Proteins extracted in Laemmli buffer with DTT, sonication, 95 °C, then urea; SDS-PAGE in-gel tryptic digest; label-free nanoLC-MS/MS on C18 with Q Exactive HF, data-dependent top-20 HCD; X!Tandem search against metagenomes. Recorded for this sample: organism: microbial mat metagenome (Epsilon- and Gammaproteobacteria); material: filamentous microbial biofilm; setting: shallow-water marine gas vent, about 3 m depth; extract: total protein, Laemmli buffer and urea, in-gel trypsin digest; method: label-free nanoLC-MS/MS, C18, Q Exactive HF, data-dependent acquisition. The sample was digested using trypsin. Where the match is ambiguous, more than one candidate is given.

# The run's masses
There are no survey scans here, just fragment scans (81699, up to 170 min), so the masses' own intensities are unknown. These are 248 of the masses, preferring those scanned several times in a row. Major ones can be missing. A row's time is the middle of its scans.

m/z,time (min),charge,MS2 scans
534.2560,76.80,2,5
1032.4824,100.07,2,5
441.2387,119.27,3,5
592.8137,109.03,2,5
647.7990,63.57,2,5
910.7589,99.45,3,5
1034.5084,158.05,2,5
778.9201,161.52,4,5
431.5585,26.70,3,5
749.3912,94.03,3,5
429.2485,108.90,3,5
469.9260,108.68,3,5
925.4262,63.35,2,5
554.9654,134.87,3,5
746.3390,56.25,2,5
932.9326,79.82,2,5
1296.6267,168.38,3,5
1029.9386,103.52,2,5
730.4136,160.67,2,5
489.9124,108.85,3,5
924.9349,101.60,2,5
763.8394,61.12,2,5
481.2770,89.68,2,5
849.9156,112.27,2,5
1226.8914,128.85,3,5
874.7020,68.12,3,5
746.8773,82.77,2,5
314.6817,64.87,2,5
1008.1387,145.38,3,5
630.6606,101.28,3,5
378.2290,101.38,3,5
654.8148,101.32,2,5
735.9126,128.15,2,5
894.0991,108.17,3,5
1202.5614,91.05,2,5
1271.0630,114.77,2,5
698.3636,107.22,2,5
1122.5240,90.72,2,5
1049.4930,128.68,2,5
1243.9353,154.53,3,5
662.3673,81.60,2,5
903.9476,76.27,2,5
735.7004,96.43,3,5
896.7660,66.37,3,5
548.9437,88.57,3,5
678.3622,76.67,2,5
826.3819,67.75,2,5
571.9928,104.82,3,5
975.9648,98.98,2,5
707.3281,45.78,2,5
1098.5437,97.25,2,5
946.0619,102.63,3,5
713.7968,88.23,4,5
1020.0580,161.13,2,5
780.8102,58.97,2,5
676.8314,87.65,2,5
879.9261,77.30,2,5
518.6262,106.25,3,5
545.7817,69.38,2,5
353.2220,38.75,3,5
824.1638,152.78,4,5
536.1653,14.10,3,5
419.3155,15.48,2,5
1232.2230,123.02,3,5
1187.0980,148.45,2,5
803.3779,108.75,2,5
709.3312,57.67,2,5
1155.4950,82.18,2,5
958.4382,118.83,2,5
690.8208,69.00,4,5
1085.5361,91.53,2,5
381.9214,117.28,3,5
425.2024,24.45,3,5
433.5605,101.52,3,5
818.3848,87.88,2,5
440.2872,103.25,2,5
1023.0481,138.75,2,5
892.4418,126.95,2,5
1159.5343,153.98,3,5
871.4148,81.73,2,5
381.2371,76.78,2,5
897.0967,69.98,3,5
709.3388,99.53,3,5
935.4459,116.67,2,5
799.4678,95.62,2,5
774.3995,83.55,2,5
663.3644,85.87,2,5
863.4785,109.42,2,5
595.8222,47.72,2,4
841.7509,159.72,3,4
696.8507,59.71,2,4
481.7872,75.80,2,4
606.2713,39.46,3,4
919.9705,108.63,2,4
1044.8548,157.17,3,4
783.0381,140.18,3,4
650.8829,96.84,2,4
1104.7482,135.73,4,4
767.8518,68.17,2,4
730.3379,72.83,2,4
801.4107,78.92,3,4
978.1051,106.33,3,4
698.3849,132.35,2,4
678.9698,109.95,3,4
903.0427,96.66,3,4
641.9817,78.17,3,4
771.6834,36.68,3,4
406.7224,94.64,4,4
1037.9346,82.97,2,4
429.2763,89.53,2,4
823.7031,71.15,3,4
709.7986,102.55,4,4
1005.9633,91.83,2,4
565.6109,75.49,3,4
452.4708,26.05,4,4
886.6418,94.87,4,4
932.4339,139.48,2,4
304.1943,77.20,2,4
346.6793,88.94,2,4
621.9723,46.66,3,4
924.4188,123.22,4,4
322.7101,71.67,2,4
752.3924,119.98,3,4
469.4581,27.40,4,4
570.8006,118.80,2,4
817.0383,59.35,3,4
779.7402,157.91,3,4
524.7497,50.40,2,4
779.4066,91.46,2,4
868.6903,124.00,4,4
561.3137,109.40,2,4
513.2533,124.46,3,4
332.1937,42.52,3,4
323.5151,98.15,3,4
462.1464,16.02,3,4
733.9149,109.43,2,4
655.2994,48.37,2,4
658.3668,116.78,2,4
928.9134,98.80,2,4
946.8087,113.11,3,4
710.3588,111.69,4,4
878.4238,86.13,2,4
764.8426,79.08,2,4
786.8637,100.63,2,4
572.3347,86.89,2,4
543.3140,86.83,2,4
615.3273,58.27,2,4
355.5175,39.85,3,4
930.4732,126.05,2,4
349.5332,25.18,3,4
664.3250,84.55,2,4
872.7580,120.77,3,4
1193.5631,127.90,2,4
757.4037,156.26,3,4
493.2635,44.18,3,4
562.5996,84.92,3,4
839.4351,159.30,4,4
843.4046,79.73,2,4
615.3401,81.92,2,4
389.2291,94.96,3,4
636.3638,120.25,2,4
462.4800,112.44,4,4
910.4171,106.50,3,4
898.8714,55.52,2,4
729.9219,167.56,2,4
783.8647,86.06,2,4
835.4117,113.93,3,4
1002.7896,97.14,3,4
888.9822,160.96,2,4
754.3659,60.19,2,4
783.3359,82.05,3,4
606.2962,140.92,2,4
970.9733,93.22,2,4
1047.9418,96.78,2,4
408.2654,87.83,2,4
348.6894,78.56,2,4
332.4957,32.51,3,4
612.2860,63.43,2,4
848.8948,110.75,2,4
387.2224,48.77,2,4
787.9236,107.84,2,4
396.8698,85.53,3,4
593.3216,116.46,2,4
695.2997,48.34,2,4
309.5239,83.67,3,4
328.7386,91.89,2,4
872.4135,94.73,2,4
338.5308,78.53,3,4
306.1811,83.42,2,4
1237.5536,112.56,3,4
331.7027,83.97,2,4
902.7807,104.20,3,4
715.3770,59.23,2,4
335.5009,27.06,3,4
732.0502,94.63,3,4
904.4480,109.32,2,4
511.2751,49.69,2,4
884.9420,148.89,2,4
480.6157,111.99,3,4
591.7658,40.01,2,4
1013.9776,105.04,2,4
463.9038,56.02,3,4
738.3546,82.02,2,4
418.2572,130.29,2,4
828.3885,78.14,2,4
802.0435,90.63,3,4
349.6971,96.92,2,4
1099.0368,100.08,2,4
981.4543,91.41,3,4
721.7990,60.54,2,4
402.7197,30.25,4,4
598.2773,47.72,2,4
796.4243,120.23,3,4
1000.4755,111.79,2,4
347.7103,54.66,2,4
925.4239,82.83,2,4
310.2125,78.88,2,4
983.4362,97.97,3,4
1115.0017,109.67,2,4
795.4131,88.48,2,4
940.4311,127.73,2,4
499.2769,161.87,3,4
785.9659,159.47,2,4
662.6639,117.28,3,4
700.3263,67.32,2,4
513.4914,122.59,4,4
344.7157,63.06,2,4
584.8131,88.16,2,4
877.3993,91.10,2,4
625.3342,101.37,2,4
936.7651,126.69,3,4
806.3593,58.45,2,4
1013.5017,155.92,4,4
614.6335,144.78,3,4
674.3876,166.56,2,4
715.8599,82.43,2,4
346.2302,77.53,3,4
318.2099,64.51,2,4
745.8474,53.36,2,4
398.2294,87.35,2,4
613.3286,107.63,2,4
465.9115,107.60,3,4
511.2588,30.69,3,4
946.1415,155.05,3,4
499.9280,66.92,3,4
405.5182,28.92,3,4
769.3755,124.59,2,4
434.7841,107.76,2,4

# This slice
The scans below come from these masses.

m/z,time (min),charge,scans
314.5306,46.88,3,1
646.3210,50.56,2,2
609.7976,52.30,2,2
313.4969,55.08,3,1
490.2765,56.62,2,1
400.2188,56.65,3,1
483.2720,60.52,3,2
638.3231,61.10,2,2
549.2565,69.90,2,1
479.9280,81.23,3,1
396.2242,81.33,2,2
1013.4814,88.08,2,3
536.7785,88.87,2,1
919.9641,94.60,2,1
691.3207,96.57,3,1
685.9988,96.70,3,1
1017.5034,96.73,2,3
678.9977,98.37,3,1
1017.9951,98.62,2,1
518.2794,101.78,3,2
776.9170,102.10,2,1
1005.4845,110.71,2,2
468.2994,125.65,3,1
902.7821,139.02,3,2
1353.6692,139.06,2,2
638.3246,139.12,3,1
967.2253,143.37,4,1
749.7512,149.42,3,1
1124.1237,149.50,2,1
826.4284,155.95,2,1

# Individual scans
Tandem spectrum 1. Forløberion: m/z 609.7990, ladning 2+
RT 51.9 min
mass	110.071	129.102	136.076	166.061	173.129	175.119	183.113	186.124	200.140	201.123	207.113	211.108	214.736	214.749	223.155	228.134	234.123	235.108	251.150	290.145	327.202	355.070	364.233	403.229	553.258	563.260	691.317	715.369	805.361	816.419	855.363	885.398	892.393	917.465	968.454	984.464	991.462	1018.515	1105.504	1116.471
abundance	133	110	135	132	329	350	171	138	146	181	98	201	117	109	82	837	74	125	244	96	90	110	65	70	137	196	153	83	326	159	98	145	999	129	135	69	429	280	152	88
Proposed peptides:
  LNVSNQC[Carbamidomethyl]IDR (confidence 99%)
Explained peaks: 175.119: y1, 290.145: y2, 403.229: y3, 563.260: y4, 691.317: y5, 805.361: y6, 892.393: y7, 991.462: y8, 1105.504: y9, 553.258: y9^2, 228.134: b2, 327.202: b3, 211.108: b2-NH3, 200.140: a2

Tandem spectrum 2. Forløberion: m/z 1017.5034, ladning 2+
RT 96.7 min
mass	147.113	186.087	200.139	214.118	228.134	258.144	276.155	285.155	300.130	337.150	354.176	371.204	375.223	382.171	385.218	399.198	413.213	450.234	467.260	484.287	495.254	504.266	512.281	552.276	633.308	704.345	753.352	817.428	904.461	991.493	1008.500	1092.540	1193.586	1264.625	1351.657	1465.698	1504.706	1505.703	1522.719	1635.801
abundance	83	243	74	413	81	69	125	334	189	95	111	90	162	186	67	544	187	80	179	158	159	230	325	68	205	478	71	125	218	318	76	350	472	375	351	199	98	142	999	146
Proposed peptides:
  VNANIGNSATTSSIAEEVEK (confidence 99%)
Explained peaks: 147.113: y1, 276.155: y2, 375.223: y3, 504.266: y4, 633.308: y5, 704.345: y6, 817.428: y7, 904.461: y8, 991.493: y9, 1092.540: y10, 1193.586: y11, 1264.625: y12, 1351.657: y13, 1465.698: y14, 1522.719: y15, 1635.801: y16, 214.118: b2, 285.155: b3, 399.198: b4, 512.281: b5, 258.144: y2-H2O, 1504.706: y15-H2O, 1505.703: y15-NH3, 382.171: b4-NH3, 495.254: b5-NH3, 552.276: b6-NH3, 753.352: b8-NH3, 371.204: a4, 484.287: a5, 1008.500: precursor-H2O^2, 186.087: NA internal, 200.139: NI-CO internal, 228.134: NI internal, 300.130: NAN internal, 413.213: NANI internal

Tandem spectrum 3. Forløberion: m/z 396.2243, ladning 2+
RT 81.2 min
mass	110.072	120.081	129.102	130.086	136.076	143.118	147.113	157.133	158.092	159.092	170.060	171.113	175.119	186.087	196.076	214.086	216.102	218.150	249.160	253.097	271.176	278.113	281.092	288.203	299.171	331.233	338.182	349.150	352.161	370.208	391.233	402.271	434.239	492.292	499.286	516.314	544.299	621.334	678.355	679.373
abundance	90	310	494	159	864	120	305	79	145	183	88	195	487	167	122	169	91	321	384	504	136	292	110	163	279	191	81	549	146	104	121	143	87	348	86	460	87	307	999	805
Proposed peptides:
  LGQ[Deamidated]GFLR (confidence 98%)
Explained peaks: 175.119: y1, 288.203: y2, 492.292: y4, 621.334: y5, 678.355: y6, 171.113: b2, 158.092: y1-NH3, 271.176: y2-NH3, 143.118: a2, 120.081: Imm-F

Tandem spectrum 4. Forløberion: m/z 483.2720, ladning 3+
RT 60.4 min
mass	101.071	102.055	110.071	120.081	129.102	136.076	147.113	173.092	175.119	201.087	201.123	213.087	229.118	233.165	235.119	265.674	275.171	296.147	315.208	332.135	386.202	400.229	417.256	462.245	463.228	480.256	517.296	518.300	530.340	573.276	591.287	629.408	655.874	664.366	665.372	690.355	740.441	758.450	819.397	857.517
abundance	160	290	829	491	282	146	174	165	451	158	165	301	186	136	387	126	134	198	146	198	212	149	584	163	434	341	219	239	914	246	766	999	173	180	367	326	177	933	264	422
Proposed peptides:
  HPDVQLEVLNKR (confidence 99%)
Explained peaks: 175.119: y1, 417.256: y3, 530.340: y4, 265.674: y4^2, 629.408: y5, 315.208: y5^2, 758.450: y6, 655.874: y11^2, 235.119: b2, 690.355: b6, 819.397: b7, 400.229: y3-NH3, 740.441: y6-H2O, 332.135: b3-H2O, 201.123: EV-CO internal, 213.087: PD internal, 229.118: EV internal, 101.071: Imm-Q, 102.055: Imm-E, 110.071: Imm-H

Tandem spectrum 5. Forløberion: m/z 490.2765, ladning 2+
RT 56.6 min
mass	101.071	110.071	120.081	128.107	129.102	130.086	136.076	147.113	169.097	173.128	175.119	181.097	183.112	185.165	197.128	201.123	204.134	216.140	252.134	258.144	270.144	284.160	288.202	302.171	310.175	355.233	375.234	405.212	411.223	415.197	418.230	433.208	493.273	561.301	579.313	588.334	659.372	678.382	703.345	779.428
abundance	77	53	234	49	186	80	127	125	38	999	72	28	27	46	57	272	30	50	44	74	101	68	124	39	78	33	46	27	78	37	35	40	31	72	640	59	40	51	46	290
Proposed peptides:
  TVTVPATYK (confidence 95%)
Explained peaks: 147.113: y1, 310.175: y2, 411.223: y3, 579.313: y5, 678.382: y6, 779.428: y7, 201.123: b2, 302.171: b3, 129.102: y1-H2O, 130.086: y1-NH3, 561.301: y5-H2O, 183.112: b2-H2O, 284.160: b3-H2O, 173.128: a2, 169.097: PA internal, 197.128: VP internal, 252.134: PAT-H2O internal, 270.144: PAT internal, 433.208: PATY internal, 136.076: Imm-Y

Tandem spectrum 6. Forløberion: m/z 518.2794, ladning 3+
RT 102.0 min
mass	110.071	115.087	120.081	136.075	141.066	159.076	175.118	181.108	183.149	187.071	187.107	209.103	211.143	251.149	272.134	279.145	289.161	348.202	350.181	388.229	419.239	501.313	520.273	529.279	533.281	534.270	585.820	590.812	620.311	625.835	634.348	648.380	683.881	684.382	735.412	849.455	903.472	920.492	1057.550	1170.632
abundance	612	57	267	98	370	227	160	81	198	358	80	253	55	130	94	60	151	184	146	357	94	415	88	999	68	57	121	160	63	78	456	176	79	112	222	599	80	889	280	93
Proposed peptides:
  ADVPLHANSFLVNR (confidence 99%)
Explained peaks: 175.118: y1, 289.161: y2, 388.229: y3, 501.313: y4, 648.380: y5, 735.412: y6, 849.455: y7, 920.492: y8, 1057.550: y9, 529.279: y9^2, 1170.632: y10, 585.820: y10^2, 634.348: y11^2, 683.881: y12^2, 187.071: b2, 272.134: y2-NH3, 903.472: y8-NH3, 520.273: y9-H2O^2, 625.835: y11-NH3^2, 159.076: a2, 181.108: HA-CO internal, 183.149: PL-CO internal, 209.103: HA internal, 211.143: PL internal, 251.149: LH internal, 348.202: PLH internal, 419.239: PLHA internal, 533.281: PLHAN internal, 620.311: PLHANS internal, 110.071: Imm-H, 120.081: Imm-F, 684.382: y12^2 iso1

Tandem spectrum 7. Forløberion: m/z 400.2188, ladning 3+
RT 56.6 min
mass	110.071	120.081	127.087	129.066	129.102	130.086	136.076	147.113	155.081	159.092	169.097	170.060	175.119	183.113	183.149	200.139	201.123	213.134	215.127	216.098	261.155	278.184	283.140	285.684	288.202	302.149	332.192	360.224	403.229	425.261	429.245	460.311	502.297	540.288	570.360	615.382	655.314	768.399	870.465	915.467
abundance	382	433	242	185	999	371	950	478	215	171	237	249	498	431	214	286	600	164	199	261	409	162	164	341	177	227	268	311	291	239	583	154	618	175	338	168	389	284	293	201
Proposed peptides:
  KGPFIDDHLR as its M+1 isotope (confidence 90%)
Explained peaks: 175.119: y1, 288.202: y2, 425.261: y3, 213.134: y3^2, 540.288: y4, 655.314: y5, 768.399: y6, 915.467: y7, 169.097: b2-NH3, 302.149: GPF internal, 110.071: Imm-H, 120.081: Imm-F

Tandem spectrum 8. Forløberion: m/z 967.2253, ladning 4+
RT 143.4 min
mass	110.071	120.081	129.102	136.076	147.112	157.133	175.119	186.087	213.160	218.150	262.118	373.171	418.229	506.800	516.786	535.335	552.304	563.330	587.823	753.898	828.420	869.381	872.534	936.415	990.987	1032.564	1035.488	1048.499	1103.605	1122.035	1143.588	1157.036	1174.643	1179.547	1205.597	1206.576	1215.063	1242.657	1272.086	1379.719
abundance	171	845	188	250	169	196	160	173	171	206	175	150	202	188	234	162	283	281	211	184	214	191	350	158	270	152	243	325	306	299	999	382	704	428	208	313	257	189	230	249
Proposed peptides:
  AIQLHPLVC[Carbamidomethyl]AAFNADFDGDQMAVHVPLSDEAIAEAK as its M+2 isotope (confidence 90%)
Explained peaks: 147.112: y1, 218.150: y2, 418.229: y4, 1143.588: y11, 1242.657: y12, 1379.719: y13, 990.987: y19^2, 1048.499: y20^2, 1122.035: y21^2, 1179.547: y22^2, 1215.063: y23^2, 1272.086: y24^2, 563.330: b5, 872.534: b8, 1032.564: b9, 516.786: b9^2, 1103.605: b10, 552.304: b10^2, 1174.643: b11, 587.823: b11^2, 753.898: b14^2, 129.102: y1-H2O, 157.133: a2, 535.335: a5, 186.087: NA internal, 213.160: LV internal, 262.118: FN internal, 110.071: Imm-H, 120.081: Imm-F

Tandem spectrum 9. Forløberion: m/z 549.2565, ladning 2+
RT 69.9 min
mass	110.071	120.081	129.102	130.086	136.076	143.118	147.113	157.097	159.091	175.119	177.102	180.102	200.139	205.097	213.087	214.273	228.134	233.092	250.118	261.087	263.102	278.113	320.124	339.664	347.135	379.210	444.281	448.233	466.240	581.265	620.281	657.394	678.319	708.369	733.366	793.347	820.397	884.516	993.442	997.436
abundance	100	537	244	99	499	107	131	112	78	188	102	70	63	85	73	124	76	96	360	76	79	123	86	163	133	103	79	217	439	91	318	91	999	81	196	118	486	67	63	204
Proposed peptides:
  NYSIGDAMAR (confidence 99%)
Explained peaks: 175.119: y1, 448.233: y4, 620.281: y6, 733.366: y7, 820.397: y8, 278.113: b2, 261.087: b2-NH3, 347.135: b3-H2O, 250.118: a2, 136.076: Imm-Y

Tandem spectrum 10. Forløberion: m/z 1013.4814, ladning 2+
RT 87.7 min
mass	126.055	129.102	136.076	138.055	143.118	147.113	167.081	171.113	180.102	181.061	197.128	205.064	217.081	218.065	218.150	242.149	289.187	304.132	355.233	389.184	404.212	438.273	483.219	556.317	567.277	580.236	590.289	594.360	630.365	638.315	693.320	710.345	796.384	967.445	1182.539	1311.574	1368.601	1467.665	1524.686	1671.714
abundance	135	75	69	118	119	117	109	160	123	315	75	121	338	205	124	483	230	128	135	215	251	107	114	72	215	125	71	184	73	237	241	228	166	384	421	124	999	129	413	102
Proposed peptides:
  GLALM[Oxidation]GVGESQGNSAAYDAAK (confidence 99%)
Explained peaks: 147.113: y1, 218.150: y2, 289.187: y3, 404.212: y4, 567.277: y5, 638.315: y6, 796.384: y8, 967.445: y10, 1182.539: y12, 1311.574: y13, 1368.601: y14, 1467.665: y15, 1524.686: y16, 1671.714: y17, 171.113: b2, 242.149: b3, 355.233: b4, 129.102: y1-H2O, 438.273: b5-CH4SO, 594.360: b7-CH4SO, 143.118: a2, 205.064: M[Oxidation]G internal, 217.081: ES internal, 304.132: M[Oxidation]GV internal, 389.184: ALM[Oxidation]G internal, 136.076: Imm-Y

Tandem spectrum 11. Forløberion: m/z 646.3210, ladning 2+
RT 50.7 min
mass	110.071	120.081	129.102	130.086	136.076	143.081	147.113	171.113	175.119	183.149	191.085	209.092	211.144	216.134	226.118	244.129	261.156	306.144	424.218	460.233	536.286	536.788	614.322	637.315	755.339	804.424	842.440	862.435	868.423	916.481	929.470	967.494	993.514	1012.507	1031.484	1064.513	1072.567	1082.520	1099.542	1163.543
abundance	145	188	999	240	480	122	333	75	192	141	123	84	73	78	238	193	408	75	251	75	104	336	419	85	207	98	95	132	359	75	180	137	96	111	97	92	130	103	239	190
Proposed peptides:
  KSM[Oxidation]SGTFLYNK (confidence 99%)
Explained peaks: 147.113: y1, 261.156: y2, 424.218: y3, 842.440: y7, 929.470: y8, 1163.543: y10, 216.134: b2, 755.339: b7, 868.423: b8, 1031.484: b9, 129.102: y1-H2O, 130.086: y1-NH3, 244.129: y2-NH3, 1012.507: y9-CH4SO, 1099.542: y10-CH4SO, 804.424: b8-CH4SO, 967.494: b9-CH4SO, 614.322: precursor-CH4SO^2, 637.315: precursor-H2O^2, 306.144: GTF internal, 120.081: Imm-F, 136.076: Imm-Y

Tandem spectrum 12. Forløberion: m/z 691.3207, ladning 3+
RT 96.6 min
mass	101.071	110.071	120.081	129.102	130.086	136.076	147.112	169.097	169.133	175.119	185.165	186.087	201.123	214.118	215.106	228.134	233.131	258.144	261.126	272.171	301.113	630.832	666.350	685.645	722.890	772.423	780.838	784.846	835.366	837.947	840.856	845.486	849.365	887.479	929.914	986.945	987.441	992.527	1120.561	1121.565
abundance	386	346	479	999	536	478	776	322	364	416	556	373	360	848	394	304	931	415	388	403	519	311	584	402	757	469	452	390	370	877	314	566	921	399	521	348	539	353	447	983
Proposed peptides:
  VNANIGNSATTSSIAEEVEK and a calcium ion in place of two protons (+37.947 Da), position not fixed by the fragments (confidence 40%)
Explained peaks: 147.112: y1, 780.838: y15^2, 929.914: y18^2, 986.945: y19^2, 214.118: b2, 129.102: y1-H2O, 130.086: y1-NH3, 258.144: y2-H2O, 685.645: precursor-NH3^3, 987.441: y19^2 iso1

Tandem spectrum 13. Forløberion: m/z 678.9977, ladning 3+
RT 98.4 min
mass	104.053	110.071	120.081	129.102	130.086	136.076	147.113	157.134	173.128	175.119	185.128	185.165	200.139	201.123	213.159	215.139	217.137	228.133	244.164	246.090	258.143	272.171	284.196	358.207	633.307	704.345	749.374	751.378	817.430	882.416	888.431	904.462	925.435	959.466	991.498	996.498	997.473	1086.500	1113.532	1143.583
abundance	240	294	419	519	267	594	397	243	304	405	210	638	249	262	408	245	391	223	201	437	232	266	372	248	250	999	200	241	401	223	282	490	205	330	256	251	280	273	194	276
Proposed peptides:
  VN[Deamidated]ANIGNSATTSSIAEEVEK (confidence 45%)
  VNANIGN[Deamidated]SATTSSIAEEVEK (confidence 20%)
  VNAN[Deamidated]IGNSATTSSIAEEVEK (confidence 15%)
These differ only in where the modification sits.
Explained peaks, assuming the first: 147.113: y1, 633.307: y5, 704.345: y6, 817.430: y7, 904.462: y8, 991.498: y9, 129.102: y1-H2O, 130.086: y1-NH3, 925.435: b10-H2O, 258.143: a3

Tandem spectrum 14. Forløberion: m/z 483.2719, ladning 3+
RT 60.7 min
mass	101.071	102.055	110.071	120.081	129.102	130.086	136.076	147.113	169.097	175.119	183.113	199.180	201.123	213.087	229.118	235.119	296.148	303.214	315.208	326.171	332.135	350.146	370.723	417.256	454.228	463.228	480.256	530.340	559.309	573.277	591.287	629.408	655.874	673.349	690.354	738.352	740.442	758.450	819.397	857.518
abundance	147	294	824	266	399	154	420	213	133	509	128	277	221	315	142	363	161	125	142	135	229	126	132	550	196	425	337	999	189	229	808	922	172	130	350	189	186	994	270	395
The same precursor as scan 4 and at about the same time. Shared peaks include scan 4's b7, y1, y3, y4, y5, y5^2, y6 and y11^2.
Proposed peptides:
  HPDVQLEVLNKR (confidence 99%)
Explained peaks: 175.119: y1, 303.214: y2, 417.256: y3, 530.340: y4, 629.408: y5, 315.208: y5^2, 758.450: y6, 655.874: y11^2, 235.119: b2, 350.146: b3, 690.354: b6, 819.397: b7, 740.442: y6-H2O, 370.723: y6-H2O^2, 332.135: b3-H2O, 201.123: EV-CO internal, 213.087: PD internal, 229.118: EV internal, 101.071: Imm-Q, 102.055: Imm-E, 110.071: Imm-H

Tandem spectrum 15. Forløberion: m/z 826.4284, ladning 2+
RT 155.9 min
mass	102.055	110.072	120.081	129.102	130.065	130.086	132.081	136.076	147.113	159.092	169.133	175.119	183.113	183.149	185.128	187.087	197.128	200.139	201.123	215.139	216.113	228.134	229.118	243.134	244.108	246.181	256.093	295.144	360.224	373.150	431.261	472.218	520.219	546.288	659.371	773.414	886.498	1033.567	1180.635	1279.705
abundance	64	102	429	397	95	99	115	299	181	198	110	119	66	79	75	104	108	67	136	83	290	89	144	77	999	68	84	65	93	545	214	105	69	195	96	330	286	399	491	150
Proposed peptides:
  GWEVFFLNIDANVK (confidence 99%)
Explained peaks: 147.113: y1, 246.181: y2, 360.224: y3, 431.261: y4, 546.288: y5, 659.371: y6, 773.414: y7, 886.498: y8, 1033.567: y9, 1180.635: y10, 1279.705: y11, 244.108: b2, 373.150: b3, 472.218: b4, 129.102: y1-H2O, 130.086: y1-NH3, 216.113: a2, 200.139: LN-CO internal, 201.123: EV-CO internal, 228.134: LN internal, 229.118: EV internal, 295.144: FF internal, 102.055: Imm-E, 120.081: Imm-F, 159.092: Imm-W

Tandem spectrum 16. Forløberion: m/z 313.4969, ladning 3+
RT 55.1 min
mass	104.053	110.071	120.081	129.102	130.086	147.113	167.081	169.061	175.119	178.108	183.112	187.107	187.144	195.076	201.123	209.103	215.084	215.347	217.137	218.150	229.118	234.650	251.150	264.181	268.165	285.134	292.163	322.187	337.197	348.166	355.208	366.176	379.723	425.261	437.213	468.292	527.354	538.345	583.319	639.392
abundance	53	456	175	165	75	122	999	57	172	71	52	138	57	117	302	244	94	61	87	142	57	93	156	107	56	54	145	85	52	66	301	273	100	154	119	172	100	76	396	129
Proposed peptides:
  [Gln->pyro-Glu]-QMLDAHLK (confidence 55%)
Explained peaks: 147.113: y1, 468.292: y4, 234.650: y4^2, 583.319: y5, 292.163: y5^2, 129.102: y1-H2O, 130.086: y1-NH3, 215.084: a2, 322.187: AHL internal, 437.213: LDAH internal, 104.053: Imm-M, 110.071: Imm-H

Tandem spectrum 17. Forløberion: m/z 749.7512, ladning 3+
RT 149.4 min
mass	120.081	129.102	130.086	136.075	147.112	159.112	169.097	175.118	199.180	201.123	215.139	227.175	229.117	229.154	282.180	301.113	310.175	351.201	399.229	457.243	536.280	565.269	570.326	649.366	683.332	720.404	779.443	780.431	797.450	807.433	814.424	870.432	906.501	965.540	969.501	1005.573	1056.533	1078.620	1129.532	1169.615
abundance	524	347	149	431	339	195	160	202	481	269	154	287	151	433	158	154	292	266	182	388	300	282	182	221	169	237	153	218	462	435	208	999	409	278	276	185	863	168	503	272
Proposed peptides:
  ILTLNNQPALISVGNELFYK (confidence 99%)
Explained peaks: 147.112: y1, 310.175: y2, 457.243: y3, 570.326: y4, 870.432: y7, 969.501: y8, 1056.533: y9, 1169.615: y10, 227.175: b2, 797.450: b7, 965.540: b9, 1078.620: b10, 129.102: y1-H2O, 130.086: y1-NH3, 779.443: b7-H2O, 199.180: a2, 169.097: PA internal, 201.123: IS internal, 215.139: LT internal, 282.180: PAL internal, 301.113: GNE internal, 120.081: Imm-F, 136.075: Imm-Y

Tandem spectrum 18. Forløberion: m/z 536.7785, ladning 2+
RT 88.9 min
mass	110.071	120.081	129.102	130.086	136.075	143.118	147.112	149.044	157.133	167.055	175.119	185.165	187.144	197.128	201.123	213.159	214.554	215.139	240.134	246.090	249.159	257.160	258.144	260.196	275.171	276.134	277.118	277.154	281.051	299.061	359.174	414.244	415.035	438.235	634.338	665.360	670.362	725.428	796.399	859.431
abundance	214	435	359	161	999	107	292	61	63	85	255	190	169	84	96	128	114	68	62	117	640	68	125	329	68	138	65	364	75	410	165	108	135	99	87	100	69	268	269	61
Proposed peptides:
  YIMNLYQK (confidence 90%)
Explained peaks: 147.112: y1, 275.171: y2, 438.235: y3, 665.360: y5, 796.399: y6, 277.154: b2, 129.102: y1-H2O, 130.086: y1-NH3, 257.160: y2-H2O, 258.144: y2-NH3, 249.159: a2, 246.090: MN internal, 359.174: IMN internal, 136.075: Imm-Y

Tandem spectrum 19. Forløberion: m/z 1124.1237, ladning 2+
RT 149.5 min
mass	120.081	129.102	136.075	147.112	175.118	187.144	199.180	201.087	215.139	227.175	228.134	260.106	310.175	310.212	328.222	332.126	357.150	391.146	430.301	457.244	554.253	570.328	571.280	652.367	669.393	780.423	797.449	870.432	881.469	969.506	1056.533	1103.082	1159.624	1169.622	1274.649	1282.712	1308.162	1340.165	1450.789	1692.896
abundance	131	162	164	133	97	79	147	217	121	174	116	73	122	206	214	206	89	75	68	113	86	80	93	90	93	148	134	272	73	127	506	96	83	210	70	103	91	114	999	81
Same neutral mass as scan 17, at another charge and at about the same time. The peaks in common include scan 17's y1, y2, y3, y4, y7, y8, y9 and y10.
Proposed peptides:
  ILTLNNQPALISVGNELFYK (confidence 99%)
Explained peaks: 147.112: y1, 310.175: y2, 457.244: y3, 570.328: y4, 870.432: y7, 969.506: y8, 1056.533: y9, 1169.622: y10, 1282.712: y11, 1450.789: y13, 1692.896: y15, 227.175: b2, 328.222: b3, 669.393: b6, 797.449: b7, 129.102: y1-H2O, 310.212: b3-H2O, 652.367: b6-NH3, 780.423: b7-NH3, 199.180: a2, 187.144: LT-CO internal, 215.139: LT internal, 228.134: LN internal, 357.150: NNQ internal, 120.081: Imm-F, 136.075: Imm-Y

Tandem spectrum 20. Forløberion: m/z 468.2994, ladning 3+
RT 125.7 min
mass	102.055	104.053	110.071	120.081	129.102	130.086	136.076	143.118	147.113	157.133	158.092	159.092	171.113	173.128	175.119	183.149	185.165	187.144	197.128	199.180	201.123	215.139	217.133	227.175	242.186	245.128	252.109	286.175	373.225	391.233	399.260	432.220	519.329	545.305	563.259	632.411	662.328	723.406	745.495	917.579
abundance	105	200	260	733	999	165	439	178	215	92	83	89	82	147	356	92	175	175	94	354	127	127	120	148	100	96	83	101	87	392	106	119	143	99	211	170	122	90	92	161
Proposed peptides:
  MKLITAIIKPFK (confidence 99%)
Explained peaks: 147.113: y1, 391.233: y3, 519.329: y4, 632.411: y5, 745.495: y6, 917.579: y8, 373.225: b3, 129.102: y1-H2O, 130.086: y1-NH3, 286.175: ITA internal, 399.260: LITA internal, 104.053: Imm-M, 120.081: Imm-F

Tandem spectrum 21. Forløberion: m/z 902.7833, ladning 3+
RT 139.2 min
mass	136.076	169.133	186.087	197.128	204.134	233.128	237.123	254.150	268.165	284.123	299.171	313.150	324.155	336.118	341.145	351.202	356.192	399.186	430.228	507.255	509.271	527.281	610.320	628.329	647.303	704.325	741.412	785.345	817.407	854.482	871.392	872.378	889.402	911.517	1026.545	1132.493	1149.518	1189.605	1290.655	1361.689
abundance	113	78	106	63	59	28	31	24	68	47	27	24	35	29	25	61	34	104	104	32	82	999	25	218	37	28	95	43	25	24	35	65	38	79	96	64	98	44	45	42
Proposed peptides:
  ANLGPADYSPYPVATYDGILTPPEGK (confidence 99%)
Explained peaks: 204.134: y2, 430.228: y4, 527.281: y5, 628.329: y6, 741.412: y7, 911.517: y9, 1026.545: y10, 1189.605: y11, 1290.655: y12, 1361.689: y13, 186.087: b2, 299.171: b3, 356.192: b4, 889.402: b9, 1149.518: b11, 509.271: y5-H2O, 610.320: y6-H2O, 507.255: b6-NH3, 785.345: b8-NH3, 871.392: b9-H2O, 872.378: b9-NH3, 1132.493: b11-NH3, 169.133: PV-CO internal, 197.128: PV internal, 268.165: LGP internal, 284.123: PAD internal, 324.155: PPE internal, 336.118: YDG internal, 341.145: GPAD internal, 647.303: PVATYD internal, 136.076: Imm-Y

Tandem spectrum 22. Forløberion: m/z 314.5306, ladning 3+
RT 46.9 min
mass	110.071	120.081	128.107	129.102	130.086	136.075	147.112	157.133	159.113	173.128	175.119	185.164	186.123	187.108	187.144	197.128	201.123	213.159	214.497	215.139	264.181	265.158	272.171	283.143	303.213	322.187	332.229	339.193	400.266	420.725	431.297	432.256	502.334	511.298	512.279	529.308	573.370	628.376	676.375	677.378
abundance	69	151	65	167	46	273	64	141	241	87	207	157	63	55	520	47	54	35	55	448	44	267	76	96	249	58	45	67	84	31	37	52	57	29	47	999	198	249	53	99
Proposed peptides:
  VTLVPEKR (confidence 99%)
Explained peaks: 175.119: y1, 303.213: y2, 432.256: y3, 529.308: y4, 265.158: y4^2, 628.376: y5, 201.123: b2, 511.298: y4-H2O, 512.279: y4-NH3, 173.128: a2

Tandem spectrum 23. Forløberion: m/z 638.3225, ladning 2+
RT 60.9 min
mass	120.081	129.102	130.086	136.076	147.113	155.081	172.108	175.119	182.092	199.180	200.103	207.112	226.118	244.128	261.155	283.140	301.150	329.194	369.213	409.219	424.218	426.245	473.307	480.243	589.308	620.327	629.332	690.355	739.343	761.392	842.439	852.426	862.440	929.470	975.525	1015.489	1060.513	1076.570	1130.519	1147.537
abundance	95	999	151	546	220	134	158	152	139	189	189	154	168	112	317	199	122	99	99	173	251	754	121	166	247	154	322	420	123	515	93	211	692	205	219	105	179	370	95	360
Against scan 11, this peptide measures about 16.00 Da lighter. Shared peaks include that scan's y1, y2, y3, y7 and y8. Shifted by that mass: scan 11's b7 to 739.343, b8 to 852.426, b9 to 1015.489, y10 to 1147.537.
Proposed peptides:
  KSMSGTFLYNK (confidence 99%)
Explained peaks: 147.113: y1, 261.155: y2, 424.218: y3, 842.439: y7, 929.470: y8, 1060.513: y9, 1147.537: y10, 739.343: b7, 852.426: b8, 1015.489: b9, 129.102: y1-H2O, 130.086: y1-NH3, 244.128: y2-NH3, 1130.519: y10-NH3, 120.081: Imm-F, 136.076: Imm-Y

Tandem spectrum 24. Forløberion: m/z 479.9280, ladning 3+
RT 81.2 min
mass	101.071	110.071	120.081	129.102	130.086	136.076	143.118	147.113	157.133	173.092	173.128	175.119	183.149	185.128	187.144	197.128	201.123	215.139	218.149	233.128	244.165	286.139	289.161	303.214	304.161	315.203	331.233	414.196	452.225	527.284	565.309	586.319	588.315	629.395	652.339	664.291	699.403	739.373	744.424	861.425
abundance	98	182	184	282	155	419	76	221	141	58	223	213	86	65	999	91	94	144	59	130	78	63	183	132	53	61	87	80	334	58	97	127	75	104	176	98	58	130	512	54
Proposed peptides:
  KLESQLSSLYGGR (confidence 99%)
Explained peaks: 175.119: y1, 289.161: y3, 452.225: y4, 565.309: y5, 652.339: y6, 739.373: y7, 586.319: b5, 699.403: b6, 101.071: Imm-Q, 136.076: Imm-Y

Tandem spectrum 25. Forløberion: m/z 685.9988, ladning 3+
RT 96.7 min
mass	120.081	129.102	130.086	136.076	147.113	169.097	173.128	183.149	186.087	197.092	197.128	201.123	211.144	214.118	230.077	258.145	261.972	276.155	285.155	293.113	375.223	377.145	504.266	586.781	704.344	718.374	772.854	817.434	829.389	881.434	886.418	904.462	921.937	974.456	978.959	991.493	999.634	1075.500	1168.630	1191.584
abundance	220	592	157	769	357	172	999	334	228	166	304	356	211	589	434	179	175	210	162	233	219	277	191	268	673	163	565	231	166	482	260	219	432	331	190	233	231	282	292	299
Proposed peptides: no reliable match

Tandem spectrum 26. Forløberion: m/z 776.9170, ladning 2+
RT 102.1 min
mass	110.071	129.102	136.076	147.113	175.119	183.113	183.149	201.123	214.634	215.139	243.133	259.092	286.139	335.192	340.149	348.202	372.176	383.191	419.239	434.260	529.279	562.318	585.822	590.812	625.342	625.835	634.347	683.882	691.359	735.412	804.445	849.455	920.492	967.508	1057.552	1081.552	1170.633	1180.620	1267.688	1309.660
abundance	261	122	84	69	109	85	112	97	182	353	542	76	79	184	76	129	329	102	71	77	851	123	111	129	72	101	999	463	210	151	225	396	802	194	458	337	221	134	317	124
The same neutral mass as scan 6, at another charge and at about the same time. Recurring here: that scan's y7, y8, y9, y9^2, y10, y10^2, y11^2 and y12^2.
Proposed peptides:
  ADVPLHANSFLVNR (confidence 99%)
Explained peaks: 175.119: y1, 735.412: y6, 849.455: y7, 920.492: y8, 1057.552: y9, 529.279: y9^2, 1170.633: y10, 585.822: y10^2, 1267.688: y11, 634.347: y11^2, 683.882: y12^2, 286.139: b3, 383.191: b4, 625.342: y11-H2O^2, 625.835: y11-NH3^2, 348.202: PLH internal, 419.239: PLHA internal, 110.071: Imm-H

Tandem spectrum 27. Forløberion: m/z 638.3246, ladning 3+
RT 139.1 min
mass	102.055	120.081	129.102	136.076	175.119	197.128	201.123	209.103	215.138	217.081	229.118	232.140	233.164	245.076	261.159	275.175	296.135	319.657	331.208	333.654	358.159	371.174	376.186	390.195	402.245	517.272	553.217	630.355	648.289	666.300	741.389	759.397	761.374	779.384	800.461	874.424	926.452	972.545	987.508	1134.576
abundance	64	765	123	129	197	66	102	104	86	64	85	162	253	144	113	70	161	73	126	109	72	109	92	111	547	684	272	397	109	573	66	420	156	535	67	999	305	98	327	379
Proposed peptides:
  AHSPC[Carbamidomethyl]IIFIDEIDAVGR (confidence 99%)
Explained peaks: 175.119: y1, 232.140: y2, 331.208: y3, 402.245: y4, 517.272: y5, 630.355: y6, 759.397: y7, 874.424: y8, 987.508: y9, 1134.576: y10, 209.103: b2, 296.135: b3, 553.217: b5, 666.300: b6, 333.654: b6^2, 779.384: b7, 390.195: b7^2, 926.452: b8, 741.389: y7-H2O, 648.289: b6-H2O, 761.374: b7-H2O, 201.123: ID-CO internal, 217.081: DE-CO internal, 229.118: ID internal, 233.164: IF-CO internal, 245.076: DE internal, 261.159: IF internal, 358.159: IDE internal, 371.174: PC[Carbamidomethyl]I internal, 376.186: FID internal, 102.055: Imm-E, 120.081: Imm-F

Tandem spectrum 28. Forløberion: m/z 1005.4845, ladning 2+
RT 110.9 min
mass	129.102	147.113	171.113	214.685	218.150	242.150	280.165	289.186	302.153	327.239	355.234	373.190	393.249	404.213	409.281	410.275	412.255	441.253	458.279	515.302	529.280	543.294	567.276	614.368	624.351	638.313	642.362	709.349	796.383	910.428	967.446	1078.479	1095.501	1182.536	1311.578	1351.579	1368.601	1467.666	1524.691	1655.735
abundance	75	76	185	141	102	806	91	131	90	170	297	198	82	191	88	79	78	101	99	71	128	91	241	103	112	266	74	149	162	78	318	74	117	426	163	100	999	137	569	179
Relative to scan 10, this peptide measures about 15.99 Da lighter. The peaks in common include scan 10's y6, y8, y10, y12, y13, y14, y15 and y16. Shifted by that mass: scan 10's y17 to 1655.735.
Proposed peptides:
  GLALMGVGESQGNSAAYDAAK (confidence 99%)
Explained peaks: 147.113: y1, 218.150: y2, 289.186: y3, 404.213: y4, 567.276: y5, 638.313: y6, 709.349: y7, 796.383: y8, 910.428: y9, 967.446: y10, 1095.501: y11, 1182.536: y12, 1311.578: y13, 1368.601: y14, 1467.666: y15, 1524.691: y16, 1655.735: y17, 171.113: b2, 242.150: b3, 355.234: b4, 543.294: b6, 642.362: b7, 129.102: y1-H2O, 1078.479: y11-NH3, 1351.579: y14-NH3, 624.351: b7-H2O, 327.239: a4, 515.302: a6, 614.368: a7, 302.153: LMG internal, 373.190: ALMG internal

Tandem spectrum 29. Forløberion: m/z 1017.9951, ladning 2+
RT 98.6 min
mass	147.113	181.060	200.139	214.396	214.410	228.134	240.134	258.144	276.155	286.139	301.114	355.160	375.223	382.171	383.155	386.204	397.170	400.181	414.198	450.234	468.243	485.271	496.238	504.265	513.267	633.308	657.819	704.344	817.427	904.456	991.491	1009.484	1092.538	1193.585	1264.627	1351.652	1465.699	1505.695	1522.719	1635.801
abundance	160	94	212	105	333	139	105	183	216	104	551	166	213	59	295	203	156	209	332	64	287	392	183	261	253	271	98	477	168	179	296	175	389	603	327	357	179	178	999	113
Against scan 2, the neutral mass is about 0.98 Da heavier. The peaks in common include scan 2's y9, y10, y11, y12, y13, y14, y15 and y16. Shifted by that mass: that scan's b3 to 286.139, b4 to 400.181, b5 to 513.267.
Proposed peptides:
  VN[Deamidated]ANIGNSATTSSIAEEVEK (confidence 98%)
Explained peaks: 147.113: y1, 276.155: y2, 375.223: y3, 504.265: y4, 633.308: y5, 704.344: y6, 817.427: y7, 904.456: y8, 991.491: y9, 1092.538: y10, 1193.585: y11, 1264.627: y12, 1351.652: y13, 1465.699: y14, 1522.719: y15, 1635.801: y16, 286.139: b3, 400.181: b4, 513.267: b5, 1505.695: y15-NH3, 382.171: b4-H2O, 383.155: b4-NH3, 496.238: b5-NH3, 258.144: a3, 485.271: a5, 1009.484: precursor-NH3^2, 200.139: NI-CO internal, 228.134: NI internal, 301.114: N[Deamidated]AN internal, 414.198: N[Deamidated]ANI internal

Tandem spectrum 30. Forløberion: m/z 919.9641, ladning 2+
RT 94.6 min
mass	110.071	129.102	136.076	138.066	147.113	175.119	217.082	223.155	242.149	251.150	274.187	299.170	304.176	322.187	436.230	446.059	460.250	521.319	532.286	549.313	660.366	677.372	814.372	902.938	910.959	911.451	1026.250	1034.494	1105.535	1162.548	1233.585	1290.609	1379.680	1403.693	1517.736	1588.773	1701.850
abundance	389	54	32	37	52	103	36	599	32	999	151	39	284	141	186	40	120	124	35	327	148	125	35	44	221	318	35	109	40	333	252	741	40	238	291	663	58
Proposed peptides:
  HLANLGAGADC[Carbamidomethyl]VSIGEVR (confidence 99%)
Explained peaks: 175.119: y1, 274.187: y2, 460.250: y4, 660.366: y6, 1034.494: y9, 1105.535: y10, 1162.548: y11, 1233.585: y12, 1290.609: y13, 1403.693: y14, 1517.736: y15, 1588.773: y16, 1701.850: y17, 251.150: b2, 322.187: b3, 436.230: b4, 549.313: b5, 677.372: b7, 1379.680: b14, 304.176: b3-H2O, 532.286: b5-NH3, 223.155: a2, 521.319: a5, 910.959: precursor-H2O^2, 911.451: precursor-NH3^2, 242.149: LGA internal, 299.170: LAN internal, 110.071: Imm-H

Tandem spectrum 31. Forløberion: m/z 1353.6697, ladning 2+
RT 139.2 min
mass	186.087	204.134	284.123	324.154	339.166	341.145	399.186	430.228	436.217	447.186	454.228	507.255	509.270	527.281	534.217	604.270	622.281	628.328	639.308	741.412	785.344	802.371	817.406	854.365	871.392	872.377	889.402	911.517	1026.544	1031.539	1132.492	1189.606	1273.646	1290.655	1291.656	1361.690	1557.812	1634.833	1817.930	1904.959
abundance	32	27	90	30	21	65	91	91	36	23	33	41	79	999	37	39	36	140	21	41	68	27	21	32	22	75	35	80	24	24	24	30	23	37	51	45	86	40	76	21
The same neutral mass as scan 21, at another charge and at about the same time. The peaks in common include scan 21's y5, y6, y7, y9, y10, y11, y12 and y13.
Proposed peptides:
  ANLGPADYSPYPVATYDGILTPPEGK (confidence 95%)
Explained peaks: 204.134: y2, 430.228: y4, 527.281: y5, 628.328: y6, 741.412: y7, 911.517: y9, 1026.544: y10, 1189.606: y11, 1290.655: y12, 1361.690: y13, 1557.812: y15, 1817.930: y17, 1904.959: y18, 186.087: b2, 639.308: b7, 802.371: b8, 889.402: b9, 509.270: y5-H2O, 339.166: b4-NH3, 436.217: b5-NH3, 507.255: b6-NH3, 622.281: b7-NH3, 785.344: b8-NH3, 871.392: b9-H2O, 872.377: b9-NH3, 1132.492: b11-NH3, 284.123: PAD internal, 324.154: PPE internal, 341.145: GPAD internal, 447.186: PADY internal, 534.217: PADYS internal, 1291.656: y12 iso1

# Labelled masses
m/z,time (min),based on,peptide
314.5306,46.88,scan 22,VTLVPEKR
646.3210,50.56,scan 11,KSM[Oxidation]SGTFLYNK
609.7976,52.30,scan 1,LNVSNQC[Carbamidomethyl]IDR
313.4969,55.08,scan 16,[Gln->pyro-Glu]-QMLDAHLK (uncertain)
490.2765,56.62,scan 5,TVTVPATYK
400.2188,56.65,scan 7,KGPFIDDHLR as its M+1 isotope
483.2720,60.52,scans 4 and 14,HPDVQLEVLNKR
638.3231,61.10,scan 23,KSMSGTFLYNK
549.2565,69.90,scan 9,NYSIGDAMAR
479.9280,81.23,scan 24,KLESQLSSLYGGR
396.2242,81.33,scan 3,LGQ[Deamidated]GFLR
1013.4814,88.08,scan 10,GLALM[Oxidation]GVGESQGNSAAYDAAK
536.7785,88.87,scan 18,YIMNLYQK
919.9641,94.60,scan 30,HLANLGAGADC[Carbamidomethyl]VSIGEVR
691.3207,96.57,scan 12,VNANIGNSATTSSIAEEVEK + a calcium ion in place of two protons (+37.947 Da) (site open) (only a guess)
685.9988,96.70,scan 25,unknown
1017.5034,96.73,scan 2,VNANIGNSATTSSIAEEVEK
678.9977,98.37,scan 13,VN[Deamidated]ANIGNSATTSSIAEEVEK (site uncertain)
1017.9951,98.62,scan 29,VN[Deamidated]ANIGNSATTSSIAEEVEK
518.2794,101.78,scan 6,ADVPLHANSFLVNR
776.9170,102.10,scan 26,ADVPLHANSFLVNR
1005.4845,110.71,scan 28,GLALMGVGESQGNSAAYDAAK
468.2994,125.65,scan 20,MKLITAIIKPFK
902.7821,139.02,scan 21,ANLGPADYSPYPVATYDGILTPPEGK
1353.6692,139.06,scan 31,ANLGPADYSPYPVATYDGILTPPEGK
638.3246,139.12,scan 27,AHSPC[Carbamidomethyl]IIFIDEIDAVGR
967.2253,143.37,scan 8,AIQLHPLVC[Carbamidomethyl]AAFNADFDGDQMAVHVPLSDEAIAEAK as its M+2 isotope
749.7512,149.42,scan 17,ILTLNNQPALISVGNELFYK
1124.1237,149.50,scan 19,ILTLNNQPALISVGNELFYK
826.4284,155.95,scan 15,GWEVFFLNIDANVK